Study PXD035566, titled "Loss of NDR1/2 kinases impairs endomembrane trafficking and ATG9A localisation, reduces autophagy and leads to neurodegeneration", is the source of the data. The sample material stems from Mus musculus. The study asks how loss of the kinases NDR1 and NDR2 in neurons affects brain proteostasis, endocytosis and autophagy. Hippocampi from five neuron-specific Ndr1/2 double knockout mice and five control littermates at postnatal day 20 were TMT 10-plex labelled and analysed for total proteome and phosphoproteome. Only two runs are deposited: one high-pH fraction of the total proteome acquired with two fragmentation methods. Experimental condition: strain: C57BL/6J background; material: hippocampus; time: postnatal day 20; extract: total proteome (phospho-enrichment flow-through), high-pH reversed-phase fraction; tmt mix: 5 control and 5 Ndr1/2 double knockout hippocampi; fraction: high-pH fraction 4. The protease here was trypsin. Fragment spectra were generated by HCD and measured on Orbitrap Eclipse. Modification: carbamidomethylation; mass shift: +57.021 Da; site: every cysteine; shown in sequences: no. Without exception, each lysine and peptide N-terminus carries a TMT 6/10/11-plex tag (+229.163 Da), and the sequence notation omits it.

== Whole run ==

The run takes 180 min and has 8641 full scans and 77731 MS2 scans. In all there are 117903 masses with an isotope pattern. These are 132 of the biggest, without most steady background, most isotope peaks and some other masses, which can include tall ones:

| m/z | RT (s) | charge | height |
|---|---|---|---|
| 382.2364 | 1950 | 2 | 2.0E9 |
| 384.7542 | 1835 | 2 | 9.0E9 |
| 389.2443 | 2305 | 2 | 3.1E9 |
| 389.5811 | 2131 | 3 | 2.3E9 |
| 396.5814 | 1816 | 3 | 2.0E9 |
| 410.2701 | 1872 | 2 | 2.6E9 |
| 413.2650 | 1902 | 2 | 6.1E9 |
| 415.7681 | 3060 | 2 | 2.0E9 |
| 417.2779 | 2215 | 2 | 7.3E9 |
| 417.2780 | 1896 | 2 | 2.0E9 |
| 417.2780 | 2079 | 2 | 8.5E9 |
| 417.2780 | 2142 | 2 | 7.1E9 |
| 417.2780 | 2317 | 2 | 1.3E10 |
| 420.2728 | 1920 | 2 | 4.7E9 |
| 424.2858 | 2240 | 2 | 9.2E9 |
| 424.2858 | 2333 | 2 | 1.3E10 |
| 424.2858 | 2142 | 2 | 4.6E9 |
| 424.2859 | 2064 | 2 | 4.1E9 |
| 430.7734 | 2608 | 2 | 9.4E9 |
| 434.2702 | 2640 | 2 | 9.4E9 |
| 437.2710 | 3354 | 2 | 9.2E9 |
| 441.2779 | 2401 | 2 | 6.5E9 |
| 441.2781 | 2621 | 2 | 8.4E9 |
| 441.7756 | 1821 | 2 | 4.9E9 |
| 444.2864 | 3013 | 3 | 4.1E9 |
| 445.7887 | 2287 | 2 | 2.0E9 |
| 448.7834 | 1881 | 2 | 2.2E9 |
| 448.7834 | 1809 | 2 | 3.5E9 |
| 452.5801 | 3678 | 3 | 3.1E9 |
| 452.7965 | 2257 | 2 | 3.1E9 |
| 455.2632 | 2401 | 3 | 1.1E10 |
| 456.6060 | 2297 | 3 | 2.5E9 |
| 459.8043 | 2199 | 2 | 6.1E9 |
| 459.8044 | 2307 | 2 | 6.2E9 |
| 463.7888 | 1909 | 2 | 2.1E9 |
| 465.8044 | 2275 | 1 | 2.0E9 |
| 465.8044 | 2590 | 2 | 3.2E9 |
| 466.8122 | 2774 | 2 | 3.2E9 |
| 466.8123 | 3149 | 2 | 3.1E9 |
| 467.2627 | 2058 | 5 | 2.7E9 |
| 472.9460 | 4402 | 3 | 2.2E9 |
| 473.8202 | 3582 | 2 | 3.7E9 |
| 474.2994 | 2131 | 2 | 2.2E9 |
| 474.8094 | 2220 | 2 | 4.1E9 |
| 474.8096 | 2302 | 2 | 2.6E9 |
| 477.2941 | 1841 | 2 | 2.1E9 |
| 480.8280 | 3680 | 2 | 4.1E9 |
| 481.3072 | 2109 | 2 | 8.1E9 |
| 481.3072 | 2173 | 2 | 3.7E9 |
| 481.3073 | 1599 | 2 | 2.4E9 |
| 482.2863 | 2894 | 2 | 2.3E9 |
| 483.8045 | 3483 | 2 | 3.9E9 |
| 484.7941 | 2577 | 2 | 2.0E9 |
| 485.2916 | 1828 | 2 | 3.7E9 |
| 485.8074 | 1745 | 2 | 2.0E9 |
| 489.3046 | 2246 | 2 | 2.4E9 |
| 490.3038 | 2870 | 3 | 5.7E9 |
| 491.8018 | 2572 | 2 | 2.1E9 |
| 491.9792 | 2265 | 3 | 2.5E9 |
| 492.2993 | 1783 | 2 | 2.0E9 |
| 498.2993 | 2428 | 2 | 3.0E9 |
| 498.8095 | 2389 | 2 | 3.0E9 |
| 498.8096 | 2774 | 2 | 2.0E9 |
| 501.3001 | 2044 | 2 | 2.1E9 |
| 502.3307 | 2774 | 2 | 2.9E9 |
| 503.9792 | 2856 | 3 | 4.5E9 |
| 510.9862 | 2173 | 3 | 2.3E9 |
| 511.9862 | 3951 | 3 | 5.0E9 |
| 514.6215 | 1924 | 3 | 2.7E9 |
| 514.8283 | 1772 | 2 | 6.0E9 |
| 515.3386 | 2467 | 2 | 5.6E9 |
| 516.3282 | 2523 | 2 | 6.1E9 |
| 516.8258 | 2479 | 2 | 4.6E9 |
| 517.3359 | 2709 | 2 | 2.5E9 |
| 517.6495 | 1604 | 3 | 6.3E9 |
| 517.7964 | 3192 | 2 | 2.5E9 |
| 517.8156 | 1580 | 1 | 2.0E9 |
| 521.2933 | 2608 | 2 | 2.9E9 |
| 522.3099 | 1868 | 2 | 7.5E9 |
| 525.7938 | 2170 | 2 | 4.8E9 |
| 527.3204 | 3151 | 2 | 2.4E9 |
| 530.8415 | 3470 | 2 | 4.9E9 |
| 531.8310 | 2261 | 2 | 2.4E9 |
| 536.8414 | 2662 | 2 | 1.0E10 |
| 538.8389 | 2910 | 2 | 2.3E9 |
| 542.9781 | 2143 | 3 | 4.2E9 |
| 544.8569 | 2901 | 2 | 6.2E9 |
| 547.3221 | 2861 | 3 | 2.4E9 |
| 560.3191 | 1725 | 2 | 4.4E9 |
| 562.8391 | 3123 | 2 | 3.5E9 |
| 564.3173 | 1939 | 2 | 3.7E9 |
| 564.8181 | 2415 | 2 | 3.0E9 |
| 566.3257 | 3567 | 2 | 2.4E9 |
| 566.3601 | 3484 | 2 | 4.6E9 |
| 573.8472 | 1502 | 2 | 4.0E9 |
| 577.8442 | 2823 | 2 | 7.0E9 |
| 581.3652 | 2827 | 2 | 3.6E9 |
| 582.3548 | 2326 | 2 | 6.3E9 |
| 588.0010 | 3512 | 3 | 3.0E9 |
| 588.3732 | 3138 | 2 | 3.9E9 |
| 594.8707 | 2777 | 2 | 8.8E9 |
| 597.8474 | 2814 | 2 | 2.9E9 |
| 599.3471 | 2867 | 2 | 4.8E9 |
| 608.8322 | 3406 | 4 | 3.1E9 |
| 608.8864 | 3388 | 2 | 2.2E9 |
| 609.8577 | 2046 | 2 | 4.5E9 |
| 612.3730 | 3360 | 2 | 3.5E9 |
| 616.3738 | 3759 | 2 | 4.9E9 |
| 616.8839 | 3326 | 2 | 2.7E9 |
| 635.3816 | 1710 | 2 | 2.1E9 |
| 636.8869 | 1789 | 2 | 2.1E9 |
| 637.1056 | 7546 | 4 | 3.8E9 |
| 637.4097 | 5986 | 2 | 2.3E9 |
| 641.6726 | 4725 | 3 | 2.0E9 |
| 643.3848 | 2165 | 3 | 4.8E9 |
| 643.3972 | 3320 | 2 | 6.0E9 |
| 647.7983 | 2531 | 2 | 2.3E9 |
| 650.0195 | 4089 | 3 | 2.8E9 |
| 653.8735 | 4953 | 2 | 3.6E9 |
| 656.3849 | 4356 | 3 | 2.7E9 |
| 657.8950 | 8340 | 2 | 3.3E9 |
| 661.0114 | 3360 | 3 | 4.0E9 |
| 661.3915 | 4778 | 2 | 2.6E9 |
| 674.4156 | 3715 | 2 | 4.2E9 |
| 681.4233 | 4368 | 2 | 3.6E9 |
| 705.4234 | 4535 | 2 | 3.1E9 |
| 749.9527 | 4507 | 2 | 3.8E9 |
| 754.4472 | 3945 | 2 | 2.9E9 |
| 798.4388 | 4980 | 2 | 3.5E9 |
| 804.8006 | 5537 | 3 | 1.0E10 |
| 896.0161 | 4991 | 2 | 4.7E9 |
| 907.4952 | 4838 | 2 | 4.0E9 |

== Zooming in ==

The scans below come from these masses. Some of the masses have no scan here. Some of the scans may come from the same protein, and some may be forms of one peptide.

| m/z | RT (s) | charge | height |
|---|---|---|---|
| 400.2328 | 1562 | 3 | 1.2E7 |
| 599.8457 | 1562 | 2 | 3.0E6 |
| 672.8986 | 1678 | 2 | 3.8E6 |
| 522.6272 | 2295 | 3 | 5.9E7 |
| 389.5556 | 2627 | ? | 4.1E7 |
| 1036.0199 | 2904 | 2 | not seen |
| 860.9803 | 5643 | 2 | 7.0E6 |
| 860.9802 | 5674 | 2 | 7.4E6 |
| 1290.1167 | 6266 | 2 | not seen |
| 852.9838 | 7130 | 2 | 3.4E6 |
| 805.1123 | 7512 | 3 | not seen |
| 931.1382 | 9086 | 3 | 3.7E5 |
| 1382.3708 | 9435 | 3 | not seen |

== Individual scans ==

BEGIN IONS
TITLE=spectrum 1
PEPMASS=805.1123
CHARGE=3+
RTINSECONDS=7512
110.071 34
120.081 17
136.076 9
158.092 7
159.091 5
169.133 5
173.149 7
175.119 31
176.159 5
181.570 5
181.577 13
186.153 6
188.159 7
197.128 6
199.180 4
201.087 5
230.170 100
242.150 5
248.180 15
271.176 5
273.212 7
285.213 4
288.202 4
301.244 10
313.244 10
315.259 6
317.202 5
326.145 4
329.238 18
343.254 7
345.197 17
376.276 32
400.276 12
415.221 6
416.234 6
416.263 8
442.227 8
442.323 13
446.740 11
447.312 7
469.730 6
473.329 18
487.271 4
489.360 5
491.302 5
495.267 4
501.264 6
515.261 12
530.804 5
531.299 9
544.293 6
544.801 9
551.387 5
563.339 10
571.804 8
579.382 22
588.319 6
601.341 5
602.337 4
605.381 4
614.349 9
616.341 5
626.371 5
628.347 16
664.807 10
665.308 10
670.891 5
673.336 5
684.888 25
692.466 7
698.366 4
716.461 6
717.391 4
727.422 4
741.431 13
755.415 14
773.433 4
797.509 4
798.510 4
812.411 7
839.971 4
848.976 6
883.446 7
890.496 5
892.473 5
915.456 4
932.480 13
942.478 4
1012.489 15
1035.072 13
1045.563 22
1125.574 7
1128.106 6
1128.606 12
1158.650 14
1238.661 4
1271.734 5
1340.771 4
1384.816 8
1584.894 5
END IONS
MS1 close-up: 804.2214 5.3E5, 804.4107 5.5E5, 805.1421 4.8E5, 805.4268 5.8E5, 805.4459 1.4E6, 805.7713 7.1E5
Suggested sequence: DAAGERAELLLLQSTAEQLR
Confidence: confident, 99%
Protein: Neuronal pentraxin receptor (Nptxr, Q99J85)
Fragment annotation: 230.17 is whole tag, 175.12 is y1, 684.89 is b11 2+, 1045.56 is y9, 345.20 is b1, 628.35 is b10 2+, 1012.49 is b8-NH3, 1158.65 is y10, 932.48 is y8, 741.43 is b12 2+, 1035.07 is y19 2+, 515.26 is b8 2+, 442.23 is b7-NH3 2+, 571.80 is b9 2+, 1384.82 is y12, 416.26 is y3, 883.45 is b7-NH3, 158.09 is y1-NH3, 812.41 is b6-NH3, 1125.57 is b9-NH3, 416.23 is b2, 415.22 is b6 2+, 848.98 is b14 2+, 544.29 is b4, 1271.73 is y11, 673.34 is b5, 890.50 is b15-H2O 2+, 317.20 is a1, 271.18 is y2-NH3, 616.34 is y5, 1584.89 is y14, 717.39 is y6, 487.27 is b3, 915.46 is y8-NH3, 288.20 is y2, 1238.66 is b10-NH3, 839.97 is b14-H2O 2+

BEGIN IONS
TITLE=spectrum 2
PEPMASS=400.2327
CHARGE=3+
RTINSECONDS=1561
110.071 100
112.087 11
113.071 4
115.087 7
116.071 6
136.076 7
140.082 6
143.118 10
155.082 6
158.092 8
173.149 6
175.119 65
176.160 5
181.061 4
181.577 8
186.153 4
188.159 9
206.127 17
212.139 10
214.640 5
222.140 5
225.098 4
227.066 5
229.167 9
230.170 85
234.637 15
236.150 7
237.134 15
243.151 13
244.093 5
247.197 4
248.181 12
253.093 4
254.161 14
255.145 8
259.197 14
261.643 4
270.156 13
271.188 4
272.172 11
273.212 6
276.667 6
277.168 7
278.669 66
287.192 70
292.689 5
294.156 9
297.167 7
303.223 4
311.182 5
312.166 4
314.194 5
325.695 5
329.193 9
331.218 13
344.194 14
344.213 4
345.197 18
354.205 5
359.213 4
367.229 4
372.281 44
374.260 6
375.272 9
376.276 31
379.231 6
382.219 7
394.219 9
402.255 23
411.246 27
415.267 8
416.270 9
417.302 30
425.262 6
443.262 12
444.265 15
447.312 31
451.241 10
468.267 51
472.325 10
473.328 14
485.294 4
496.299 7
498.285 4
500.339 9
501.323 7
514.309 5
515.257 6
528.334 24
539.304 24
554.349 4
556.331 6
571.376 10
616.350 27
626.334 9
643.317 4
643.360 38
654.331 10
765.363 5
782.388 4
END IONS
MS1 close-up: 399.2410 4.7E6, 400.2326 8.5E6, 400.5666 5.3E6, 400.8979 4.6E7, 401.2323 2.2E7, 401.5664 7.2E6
Suggested sequence: GLQDAGPRR
Confidence: confident, 99%
Protein: Neuronal pentraxin receptor (Nptxr, Q99J85)
Fragment annotation: 230.17 is whole tag, 287.19 is b1, 278.67 is y5 2+, 175.12 is y1, 468.27 is y4-NH3, 372.28 is a2, 643.36 is b4, 411.25 is y3-NH3, 528.33 is b3, 539.30 is y5-NH3, 206.13 is y3-NH3 2+, 234.64 is y4-NH3 2+, 259.20 is a1, 254.16 is internal PR, 331.22 is y2, 270.16 is y5-NH3 2+, 243.15 is y4 2+, 112.09 is immonium R-NH3, 654.33 is y6-NH3, 626.33 is b4-NH3, 500.34 is a3, 158.09 is y1-NH3, 382.22 is internal AGPR, 556.33 is y5, 155.08 is internal GP, 244.09 is internal QD, 214.64 is y3 2+, 314.19 is y2-NH3, 311.18 is internal GPR, 485.29 is y4, 782.39 is y7-NH3

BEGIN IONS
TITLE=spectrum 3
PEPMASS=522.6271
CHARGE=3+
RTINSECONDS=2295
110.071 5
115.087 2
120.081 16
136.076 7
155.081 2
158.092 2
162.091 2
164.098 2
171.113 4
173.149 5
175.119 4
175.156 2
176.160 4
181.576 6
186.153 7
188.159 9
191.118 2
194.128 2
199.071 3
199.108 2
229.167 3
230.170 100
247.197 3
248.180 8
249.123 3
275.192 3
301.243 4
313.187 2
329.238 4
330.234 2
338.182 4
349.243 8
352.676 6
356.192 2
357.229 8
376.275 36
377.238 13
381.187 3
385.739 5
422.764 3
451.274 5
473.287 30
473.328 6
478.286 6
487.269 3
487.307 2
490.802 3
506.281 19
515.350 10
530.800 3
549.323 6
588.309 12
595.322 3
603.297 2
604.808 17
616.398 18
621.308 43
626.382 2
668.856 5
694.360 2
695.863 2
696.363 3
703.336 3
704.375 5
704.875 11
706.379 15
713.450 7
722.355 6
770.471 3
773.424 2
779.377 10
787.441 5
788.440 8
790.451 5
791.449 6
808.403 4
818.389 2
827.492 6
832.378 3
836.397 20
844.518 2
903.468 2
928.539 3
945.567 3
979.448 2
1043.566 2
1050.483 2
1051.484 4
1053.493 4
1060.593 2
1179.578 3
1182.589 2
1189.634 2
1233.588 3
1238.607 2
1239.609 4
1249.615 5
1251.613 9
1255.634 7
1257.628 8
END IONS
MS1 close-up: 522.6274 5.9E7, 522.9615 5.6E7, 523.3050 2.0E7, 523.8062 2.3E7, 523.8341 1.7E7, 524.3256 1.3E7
Suggested sequence: FEDTGGPTRK
Confidence: confident, 99%
Protein: PiggyBac transposable element-derived protein 5 (Pgbd5, D3YZI9)
Fragment annotation: 230.17 is whole tag, 621.31 is b3, 376.28 is y1, 473.29 is y7 2+, 836.40 is b6, 506.28 is b2, 616.40 is y3-NH3, 120.08 is immonium F, 377.24 is b1, 779.38 is b5, 515.35 is y2-NH3, 349.24 is a1, 357.23 is y4-NH3 2+, 713.45 is y4-NH3, 722.36 is b4, 827.49 is y6-NH3, 478.29 is a2, 385.74 is y5-NH3 2+, 808.40 is a6, 171.11 is internal PT-CO, 530.80 is y8 2+, 595.32 is y9 2+, 770.47 is y5-NH3, 945.57 is y7, 422.76 is y6 2+, 928.54 is y7-NH3, 1060.59 is y8, 155.08 is internal GP, 844.52 is y6, 818.39 is b6-H2O, 603.30 is b3-H2O, 694.36 is a4, 1189.63 is y9, 199.11 is internal PT, 1043.57 is y8-NH3

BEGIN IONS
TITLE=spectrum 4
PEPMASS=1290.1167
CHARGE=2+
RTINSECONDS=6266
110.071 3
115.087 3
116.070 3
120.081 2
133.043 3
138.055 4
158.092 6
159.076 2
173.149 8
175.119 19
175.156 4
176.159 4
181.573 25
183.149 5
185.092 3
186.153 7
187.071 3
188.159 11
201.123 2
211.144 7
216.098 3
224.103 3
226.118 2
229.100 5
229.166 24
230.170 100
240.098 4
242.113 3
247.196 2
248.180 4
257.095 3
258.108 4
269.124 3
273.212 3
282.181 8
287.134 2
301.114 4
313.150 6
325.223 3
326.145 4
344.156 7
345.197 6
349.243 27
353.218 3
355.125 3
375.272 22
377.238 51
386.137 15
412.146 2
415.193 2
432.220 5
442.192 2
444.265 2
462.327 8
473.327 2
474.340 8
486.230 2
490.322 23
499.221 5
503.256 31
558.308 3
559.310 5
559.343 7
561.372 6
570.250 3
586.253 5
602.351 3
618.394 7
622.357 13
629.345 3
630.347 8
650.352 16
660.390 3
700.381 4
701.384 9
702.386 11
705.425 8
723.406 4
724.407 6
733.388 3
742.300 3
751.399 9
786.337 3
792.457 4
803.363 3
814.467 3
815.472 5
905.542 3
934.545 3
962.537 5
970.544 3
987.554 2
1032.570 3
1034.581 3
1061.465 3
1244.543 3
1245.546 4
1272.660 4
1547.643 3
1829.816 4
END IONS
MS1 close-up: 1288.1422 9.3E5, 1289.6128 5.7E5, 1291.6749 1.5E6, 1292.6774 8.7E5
Suggested sequence: FLCTPLAAACPSGAEQGDAAGER as its M+1 isotope
Confidence: fairly confident, 90%
Protein: Neuronal pentraxin receptor (Nptxr, Q99J85)
Fragment annotation: 230.17 is whole tag, 377.24 is b1, 503.26 is y5, 349.24 is a1, 490.32 is b2, 175.12 is y1, 650.35 is b3, 622.36 is a3, 751.40 is b4, 462.33 is a2, 282.18 is internal PLA, 344.16 is y3-NH3, 313.15 is internal PSGA, 158.09 is y1-NH3, 724.41 is a4 13C, 432.22 is y4, 1245.55 is y13 13C, 723.41 is a4, 301.11 is internal QGD, 258.11 is internal GAE, 240.10 is internal GAE-H2O, 570.25 is internal PSGAEQ, 803.36 is y8, 1244.54 is y13, 224.10 is internal PSG-H2O, 1032.57 is b7, 733.39 is b4-H2O, 353.22 is internal PLAA, 133.04 is immonium C(cam), 242.11 is internal PSG, 786.34 is y8-NH3, 216.10 is internal SGA, 486.23 is y5-NH3, 415.19 is y4-NH3, 442.19 is internal PSGAE, 120.08 is immonium F, 287.13 is y2-NH3

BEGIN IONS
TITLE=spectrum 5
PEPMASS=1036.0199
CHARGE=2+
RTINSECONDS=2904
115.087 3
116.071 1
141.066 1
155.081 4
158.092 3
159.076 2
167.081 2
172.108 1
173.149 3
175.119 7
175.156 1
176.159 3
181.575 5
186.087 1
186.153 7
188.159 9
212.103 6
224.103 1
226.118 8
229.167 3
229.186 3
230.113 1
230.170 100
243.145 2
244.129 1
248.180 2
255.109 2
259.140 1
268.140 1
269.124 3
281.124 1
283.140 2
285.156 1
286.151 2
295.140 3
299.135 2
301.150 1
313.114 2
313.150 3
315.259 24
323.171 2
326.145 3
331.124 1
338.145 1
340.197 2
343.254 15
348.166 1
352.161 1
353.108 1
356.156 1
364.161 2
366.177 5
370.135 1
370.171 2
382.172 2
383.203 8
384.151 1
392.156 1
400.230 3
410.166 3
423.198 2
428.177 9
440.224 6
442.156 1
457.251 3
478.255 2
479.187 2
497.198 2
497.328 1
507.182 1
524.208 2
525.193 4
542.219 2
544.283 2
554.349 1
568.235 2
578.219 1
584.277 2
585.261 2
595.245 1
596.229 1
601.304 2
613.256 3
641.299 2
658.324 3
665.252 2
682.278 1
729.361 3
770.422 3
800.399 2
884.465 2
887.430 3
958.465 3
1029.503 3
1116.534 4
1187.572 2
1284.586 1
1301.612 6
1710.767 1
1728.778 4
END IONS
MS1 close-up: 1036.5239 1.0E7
Suggested sequence: LPGGTDNASAASAAGGSGPQR
Confidence: confident, 99%
Protein: Neuronal pentraxin receptor (Nptxr, Q99J85)
Fragment annotation: 230.17 is whole tag, 315.26 is a1, 343.25 is b1, 428.18 is internal PGGTD, 383.20 is y3-NH3, 175.12 is y1, 1301.61 is y15, 440.22 is y4-NH3, 212.10 is internal PGG, 1116.53 is y13, 1728.78 is y20, 457.25 is y4, 158.09 is y1-NH3, 313.15 is internal PGGT, 887.43 is y10, 958.47 is y11, 1029.50 is y12, 400.23 is y3, 729.36 is y8, 658.32 is y7, 770.42 is b6, 283.14 is internal GPQ, 800.40 is y9, 641.30 is y7-NH3, 286.15 is y2-NH3, 542.22 is internal PGGTDN, 1187.57 is y14, 601.30 is y6, 544.28 is y5, 884.47 is b7, 370.17 is internal SGPQ, 313.11 is internal TDN-H2O, 299.14 is internal GSGP, 584.28 is y6-NH3, 230.11 is internal ASA, 554.35 is b4, 331.12 is internal TDN, 1284.59 is y15-NH3, 1710.77 is y20-H2O, 497.33 is b3, 301.15 is internal ASAA, 186.09 is internal AGG

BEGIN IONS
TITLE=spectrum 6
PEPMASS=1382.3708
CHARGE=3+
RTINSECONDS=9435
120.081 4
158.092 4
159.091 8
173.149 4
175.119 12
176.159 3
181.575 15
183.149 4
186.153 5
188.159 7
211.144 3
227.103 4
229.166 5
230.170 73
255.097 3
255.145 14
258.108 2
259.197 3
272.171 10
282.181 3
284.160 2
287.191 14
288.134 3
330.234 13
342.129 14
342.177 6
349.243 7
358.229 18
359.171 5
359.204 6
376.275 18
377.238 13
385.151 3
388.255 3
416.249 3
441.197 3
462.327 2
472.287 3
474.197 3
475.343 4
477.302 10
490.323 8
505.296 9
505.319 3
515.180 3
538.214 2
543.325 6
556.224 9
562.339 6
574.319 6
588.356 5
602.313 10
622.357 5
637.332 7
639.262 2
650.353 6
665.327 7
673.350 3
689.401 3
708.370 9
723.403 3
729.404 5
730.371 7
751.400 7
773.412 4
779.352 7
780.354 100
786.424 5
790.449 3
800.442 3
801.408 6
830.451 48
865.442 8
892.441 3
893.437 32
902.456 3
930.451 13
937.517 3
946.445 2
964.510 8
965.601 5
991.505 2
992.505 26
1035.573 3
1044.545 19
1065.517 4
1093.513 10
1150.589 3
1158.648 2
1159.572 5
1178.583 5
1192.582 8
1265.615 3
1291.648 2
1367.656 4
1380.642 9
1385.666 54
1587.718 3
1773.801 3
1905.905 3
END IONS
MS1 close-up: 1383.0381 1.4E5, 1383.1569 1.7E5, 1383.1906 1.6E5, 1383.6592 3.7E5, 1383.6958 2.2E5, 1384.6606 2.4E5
Suggested sequence: FLCTPLAAACPSGAEQGDAAGERAELLLLQSTAEQLR as its M+1 isotope
Confidence: tentative, 60%
Protein: Neuronal pentraxin receptor (Nptxr, Q99J85), if the peptide is right
Fragment annotation: 230.17 is whole tag, 377.24 is b1, 175.12 is y1, 1380.64 is b25 2+, 490.32 is b2, 751.40 is b4, 349.24 is a1, 650.35 is b3, 622.36 is a3, 120.08 is immonium F, 158.09 is y1-NH3, 723.40 is a4, 462.33 is a2, 1158.65 is y10

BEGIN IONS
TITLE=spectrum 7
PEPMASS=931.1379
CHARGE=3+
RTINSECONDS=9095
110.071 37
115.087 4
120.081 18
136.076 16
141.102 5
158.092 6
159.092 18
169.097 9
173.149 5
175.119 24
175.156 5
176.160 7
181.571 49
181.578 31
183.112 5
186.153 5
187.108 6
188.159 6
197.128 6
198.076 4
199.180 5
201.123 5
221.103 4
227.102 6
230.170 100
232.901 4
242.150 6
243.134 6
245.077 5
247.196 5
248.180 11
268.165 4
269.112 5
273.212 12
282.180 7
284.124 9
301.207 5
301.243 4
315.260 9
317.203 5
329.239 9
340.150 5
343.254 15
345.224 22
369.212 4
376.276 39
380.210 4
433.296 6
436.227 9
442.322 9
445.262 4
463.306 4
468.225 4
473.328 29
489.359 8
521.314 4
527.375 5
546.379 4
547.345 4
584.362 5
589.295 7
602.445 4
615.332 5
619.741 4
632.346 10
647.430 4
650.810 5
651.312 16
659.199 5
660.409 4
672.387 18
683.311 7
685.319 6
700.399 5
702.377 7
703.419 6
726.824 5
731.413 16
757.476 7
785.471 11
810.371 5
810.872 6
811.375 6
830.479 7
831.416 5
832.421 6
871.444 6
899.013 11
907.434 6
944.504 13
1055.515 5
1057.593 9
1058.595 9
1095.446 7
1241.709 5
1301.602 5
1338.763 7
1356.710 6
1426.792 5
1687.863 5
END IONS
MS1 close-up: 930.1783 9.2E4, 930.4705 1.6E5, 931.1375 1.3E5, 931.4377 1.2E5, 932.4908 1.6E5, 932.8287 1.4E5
Suggested sequence: RDTM[+15.9949]ADGAWDSPALLLELEDAVR as its M+2 isotope
Confidence: fairly confident, 90%
Protein: Neuronal pentraxin receptor (Nptxr, Q99J85)
Fragment annotation: 230.17 is whole tag, 175.12 is y1, 345.22 is y3, 159.09 is immonium W, 944.50 is y8, 1058.60 is y9 13C, 1057.59 is y9, 702.38 is y6, 1338.76 is y12, 589.30 is y5, 871.44 is b6-CH4SO, 811.38 is b13 2+ 13C2, 158.09 is y1-NH3, 242.15 is b2-H2O 2+, 832.42 is y7 13C, 810.87 is b13 2+ 13C, 1241.71 is y11, 831.42 is y7, 810.37 is b13 2+, 468.23 is b6 2+

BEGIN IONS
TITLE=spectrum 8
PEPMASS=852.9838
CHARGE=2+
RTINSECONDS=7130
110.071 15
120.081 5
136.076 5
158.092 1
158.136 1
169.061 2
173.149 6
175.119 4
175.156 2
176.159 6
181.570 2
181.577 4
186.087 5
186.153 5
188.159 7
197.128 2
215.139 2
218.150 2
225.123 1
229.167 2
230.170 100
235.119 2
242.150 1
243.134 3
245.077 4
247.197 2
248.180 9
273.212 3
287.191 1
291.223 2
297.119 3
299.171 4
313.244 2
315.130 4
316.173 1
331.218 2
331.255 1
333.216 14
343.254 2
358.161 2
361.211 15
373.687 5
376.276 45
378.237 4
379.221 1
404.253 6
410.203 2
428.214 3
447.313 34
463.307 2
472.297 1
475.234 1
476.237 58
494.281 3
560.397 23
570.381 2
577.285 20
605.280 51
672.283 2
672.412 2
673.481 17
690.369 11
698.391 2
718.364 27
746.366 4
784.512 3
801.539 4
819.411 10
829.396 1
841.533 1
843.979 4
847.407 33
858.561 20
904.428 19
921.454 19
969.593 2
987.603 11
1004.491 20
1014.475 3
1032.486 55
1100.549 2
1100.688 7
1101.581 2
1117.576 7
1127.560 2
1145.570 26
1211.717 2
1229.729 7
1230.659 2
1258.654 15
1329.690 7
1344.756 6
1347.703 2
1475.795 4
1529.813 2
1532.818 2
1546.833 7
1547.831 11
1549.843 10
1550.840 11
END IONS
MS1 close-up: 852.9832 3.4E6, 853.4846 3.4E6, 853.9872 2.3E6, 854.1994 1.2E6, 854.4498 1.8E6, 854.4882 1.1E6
Suggested sequence: MDELEGQLLAK
Confidence: confident, 99%
Protein: a variant or close relative of Neuronal pentraxin receptor (Nptxr, Q99J85)
Fragment annotation: 230.17 is whole tag, 476.24 is b2, 1032.49 is b7, 605.28 is b3, 376.28 is y1, 447.31 is y2, 847.41 is b5, 718.36 is b4, 1145.57 is b8, 560.40 is y3, 858.56 is y6, 577.29 is a3, 1004.49 is a7, 904.43 is b6, 673.48 is y4, 361.21 is b1, 1258.65 is b9, 333.22 is a1, 987.60 is y7, 690.37 is a4, 819.41 is a5, 1229.73 is y9, 1117.58 is a8, 1100.69 is y8, 1329.69 is b10, 1344.76 is y10, 186.09 is internal GQ, 299.17 is internal GQL, 245.08 is internal DE, 801.54 is y5, 315.13 is internal EGQ, 843.98 is precursor-H2O 2+, 243.13 is internal EL, 428.21 is internal LEGQ, 297.12 is internal EGQ-H2O, 1014.48 is b7-H2O, 784.51 is y5-NH3, 969.59 is y7-H2O, 1230.66 is a9, 358.16 is internal DEL, 1127.56 is b8-H2O, 1211.72 is y9-H2O, 215.14 is internal EL-CO, 841.53 is y6-NH3, 225.12 is internal EL-H2O, 829.40 is b5-H2O, 242.15 is internal QL, 158.09 is internal GQ-CO

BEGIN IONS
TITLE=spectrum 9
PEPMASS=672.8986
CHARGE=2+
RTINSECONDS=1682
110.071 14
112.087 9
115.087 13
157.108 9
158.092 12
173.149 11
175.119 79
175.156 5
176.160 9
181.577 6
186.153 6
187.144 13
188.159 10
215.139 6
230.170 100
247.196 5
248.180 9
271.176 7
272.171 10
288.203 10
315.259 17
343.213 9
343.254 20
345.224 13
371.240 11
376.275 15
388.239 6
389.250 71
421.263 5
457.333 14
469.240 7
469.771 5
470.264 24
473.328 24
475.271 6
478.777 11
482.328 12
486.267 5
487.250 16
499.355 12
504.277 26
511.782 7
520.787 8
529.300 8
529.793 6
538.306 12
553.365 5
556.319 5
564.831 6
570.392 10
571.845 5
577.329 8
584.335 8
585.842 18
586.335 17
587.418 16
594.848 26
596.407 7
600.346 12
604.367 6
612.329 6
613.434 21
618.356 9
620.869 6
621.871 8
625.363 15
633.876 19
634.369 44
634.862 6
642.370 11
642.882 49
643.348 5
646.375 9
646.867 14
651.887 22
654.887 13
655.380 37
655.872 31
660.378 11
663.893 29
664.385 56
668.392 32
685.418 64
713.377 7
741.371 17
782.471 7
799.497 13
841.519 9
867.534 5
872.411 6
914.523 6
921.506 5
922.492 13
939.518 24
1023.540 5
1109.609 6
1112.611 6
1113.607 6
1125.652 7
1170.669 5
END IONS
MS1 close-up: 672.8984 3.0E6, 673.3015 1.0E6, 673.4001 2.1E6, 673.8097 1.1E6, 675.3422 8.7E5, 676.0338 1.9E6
Suggested sequence: IRADRDTIR
Confidence: confident, 99%
Protein: Neuronal pentraxin receptor (Nptxr, Q99J85)
Fragment annotation: 230.17 is whole tag, 175.12 is y1, 389.25 is y3, 685.42 is b4, 664.39 is precursor-NH3 2+, 668.39 is b4-NH3, 663.89 is precursor-H2O 2+, 504.28 is y4, 470.26 is b6-NH3 2+, 939.52 is b6-NH3, 343.25 is b1, 585.84 is b8 2+, 315.26 is a1, 487.25 is y4-NH3, 187.14 is internal TI-CO, 158.09 is y1-NH3, 499.36 is b2, 482.33 is b2-NH3, 642.37 is y5-H2O, 660.38 is y5, 478.78 is b6 2+, 371.24 is y3-H2O, 288.20 is y2, 570.39 is b3, 112.09 is immonium R-NH3, 157.11 is y1-H2O, 841.52 is b5, 343.21 is b4 2+, 520.79 is b7-NH3 2+, 577.33 is b8-NH3 2+, 529.30 is b7 2+, 271.18 is y2-NH3, 215.14 is internal TI, 553.37 is b3-NH3, 486.27 is y4-H2O, 421.26 is b5 2+, 469.77 is b6-H2O 2+, 643.35 is y5-NH3, 1170.67 is b8

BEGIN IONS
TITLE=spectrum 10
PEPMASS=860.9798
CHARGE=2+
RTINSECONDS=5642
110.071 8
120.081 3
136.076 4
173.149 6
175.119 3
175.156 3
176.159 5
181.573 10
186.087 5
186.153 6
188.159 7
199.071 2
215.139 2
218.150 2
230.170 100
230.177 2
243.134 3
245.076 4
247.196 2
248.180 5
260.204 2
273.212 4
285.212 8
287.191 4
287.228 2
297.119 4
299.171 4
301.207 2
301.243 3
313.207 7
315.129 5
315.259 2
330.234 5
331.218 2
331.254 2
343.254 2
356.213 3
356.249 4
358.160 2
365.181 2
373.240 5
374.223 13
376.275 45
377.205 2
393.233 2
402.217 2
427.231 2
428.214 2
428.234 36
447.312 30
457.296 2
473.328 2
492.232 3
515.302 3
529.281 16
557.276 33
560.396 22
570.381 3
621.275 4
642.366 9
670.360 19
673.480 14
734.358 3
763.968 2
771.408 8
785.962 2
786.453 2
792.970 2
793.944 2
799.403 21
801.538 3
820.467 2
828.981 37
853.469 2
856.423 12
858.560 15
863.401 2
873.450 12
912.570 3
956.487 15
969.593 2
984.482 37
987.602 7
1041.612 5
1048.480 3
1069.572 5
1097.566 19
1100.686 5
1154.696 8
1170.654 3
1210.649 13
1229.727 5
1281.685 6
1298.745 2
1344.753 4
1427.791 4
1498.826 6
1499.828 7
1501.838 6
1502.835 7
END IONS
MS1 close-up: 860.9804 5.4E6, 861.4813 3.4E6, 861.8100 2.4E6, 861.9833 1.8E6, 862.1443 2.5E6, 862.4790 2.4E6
Relative to scan 8, this peptide measures about 15.99 Da heavier. Shared peaks include scan 8's y3, y4, y5, y6, y7, y8, y9 and y10. Shifted by that mass: scan 8's b1 to 377.21, b2 to 492.23, b3 to 621.28, b4 to 734.36, b5 to 863.40.
Suggested sequence: M[+15.9949]DELEGQLLAK
Confidence: confident, 99%
Protein: a variant or close relative of Neuronal pentraxin receptor (Nptxr, Q99J85)
Fragment annotation: 230.17 is whole tag, 376.28 is y1, 984.48 is b7-CH4SO, 828.98 is precursor-CH4SO 2+, 428.23 is b2-CH4SO, 557.28 is b3-CH4SO, 447.31 is y2, 560.40 is y3, 799.40 is b5-CH4SO, 670.36 is b4-CH4SO, 1097.57 is b8-CH4SO, 858.56 is y6, 673.48 is y4, 1210.65 is b9-CH4SO, 856.42 is b6-CH4SO, 987.60 is y7, 1281.69 is b10-CH4SO, 1100.69 is y8, 1229.73 is y9, 315.13 is internal EGQ, 299.17 is internal GQL, 621.28 is b3, 297.12 is internal EGQ-H2O, 1344.75 is y10, 492.23 is b2, 1048.48 is b7, 801.54 is y5, 734.36 is b4, 377.21 is b1, 428.21 is internal LEGQ, 863.40 is b5, 358.16 is internal DEL, 969.59 is y7-H2O

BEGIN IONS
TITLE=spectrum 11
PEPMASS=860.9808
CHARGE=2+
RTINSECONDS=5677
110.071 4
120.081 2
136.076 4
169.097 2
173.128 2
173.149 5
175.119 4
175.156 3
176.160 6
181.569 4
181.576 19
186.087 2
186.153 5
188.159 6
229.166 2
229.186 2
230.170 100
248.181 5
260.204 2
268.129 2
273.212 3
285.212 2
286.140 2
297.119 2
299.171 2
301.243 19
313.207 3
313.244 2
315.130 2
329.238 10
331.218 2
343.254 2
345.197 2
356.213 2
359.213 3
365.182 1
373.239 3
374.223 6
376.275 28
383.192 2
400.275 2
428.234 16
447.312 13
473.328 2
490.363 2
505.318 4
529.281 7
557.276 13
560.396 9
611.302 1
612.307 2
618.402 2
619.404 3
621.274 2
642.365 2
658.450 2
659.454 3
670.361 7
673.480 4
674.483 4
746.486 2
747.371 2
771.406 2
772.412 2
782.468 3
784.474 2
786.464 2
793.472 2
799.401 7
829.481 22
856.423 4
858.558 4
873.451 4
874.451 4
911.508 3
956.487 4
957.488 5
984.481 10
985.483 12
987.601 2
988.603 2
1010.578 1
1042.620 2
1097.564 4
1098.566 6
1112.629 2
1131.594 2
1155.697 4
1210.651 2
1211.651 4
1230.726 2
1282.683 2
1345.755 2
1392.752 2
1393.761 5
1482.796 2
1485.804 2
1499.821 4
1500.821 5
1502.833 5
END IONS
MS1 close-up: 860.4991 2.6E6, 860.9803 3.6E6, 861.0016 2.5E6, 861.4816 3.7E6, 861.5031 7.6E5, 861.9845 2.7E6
Same precursor as scan 10. The peaks in common include that scan's b3, y1, y2, y3, y4, y6 and y7.
Suggested sequence: M[+15.9949]DELEGQLLAK
Confidence: fairly confident, 90%
Protein: a variant or close relative of Neuronal pentraxin receptor (Nptxr, Q99J85)
Fragment annotation: 230.17 is whole tag, 376.28 is y1, 428.23 is b2-CH4SO, 557.28 is b3-CH4SO, 447.31 is y2, 985.48 is b7-CH4SO 13C, 984.48 is b7-CH4SO, 560.40 is y3, 799.40 is b5-CH4SO, 670.36 is b4-CH4SO, 858.56 is y6, 673.48 is y4, 856.42 is b6-CH4SO, 1097.56 is b8-CH4SO, 988.60 is y7 13C, 987.60 is y7, 621.27 is b3, 1210.65 is b9-CH4SO

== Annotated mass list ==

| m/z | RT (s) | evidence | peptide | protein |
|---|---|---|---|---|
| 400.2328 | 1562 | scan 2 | GLQDAGPRR | Nptxr |
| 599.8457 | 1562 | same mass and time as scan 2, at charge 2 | GLQDAGPRR | Nptxr |
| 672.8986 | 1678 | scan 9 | IRADRDTIR | Nptxr |
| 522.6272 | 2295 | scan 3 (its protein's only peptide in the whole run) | FEDTGGPTRK | Pgbd5 (rests on one peptide) |
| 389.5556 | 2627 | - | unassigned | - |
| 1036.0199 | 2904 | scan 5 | LPGGTDNASAASAAGGSGPQR | Nptxr |
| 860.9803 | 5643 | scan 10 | M[+15.9949]DELEGQLLAK | a variant or close relative of Nptxr |
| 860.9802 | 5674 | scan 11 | M[+15.9949]DELEGQLLAK | a variant or close relative of Nptxr |
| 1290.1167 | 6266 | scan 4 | FLCTPLAAACPSGAEQGDAAGER as its M+1 isotope | Nptxr |
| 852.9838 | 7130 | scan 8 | MDELEGQLLAK | a variant or close relative of Nptxr |
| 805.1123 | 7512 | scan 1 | DAAGERAELLLLQSTAEQLR | Nptxr |
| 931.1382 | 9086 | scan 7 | RDTM[+15.9949]ADGAWDSPALLLELEDAVR as its M+2 isotope | Nptxr |
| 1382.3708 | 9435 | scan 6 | FLCTPLAAACPSGAEQGDAAGERAELLLLQSTAEQLR as its M+1 isotope (uncertain) | Nptxr, if the peptide is right |

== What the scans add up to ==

- Scans 1, 2, 4, 5, 7, 8, 9, 10 and 11: 7 peptides of Neuronal pentraxin receptor (Nptxr, Q99J85) or of its close relatives. Scan 6 may belong here too.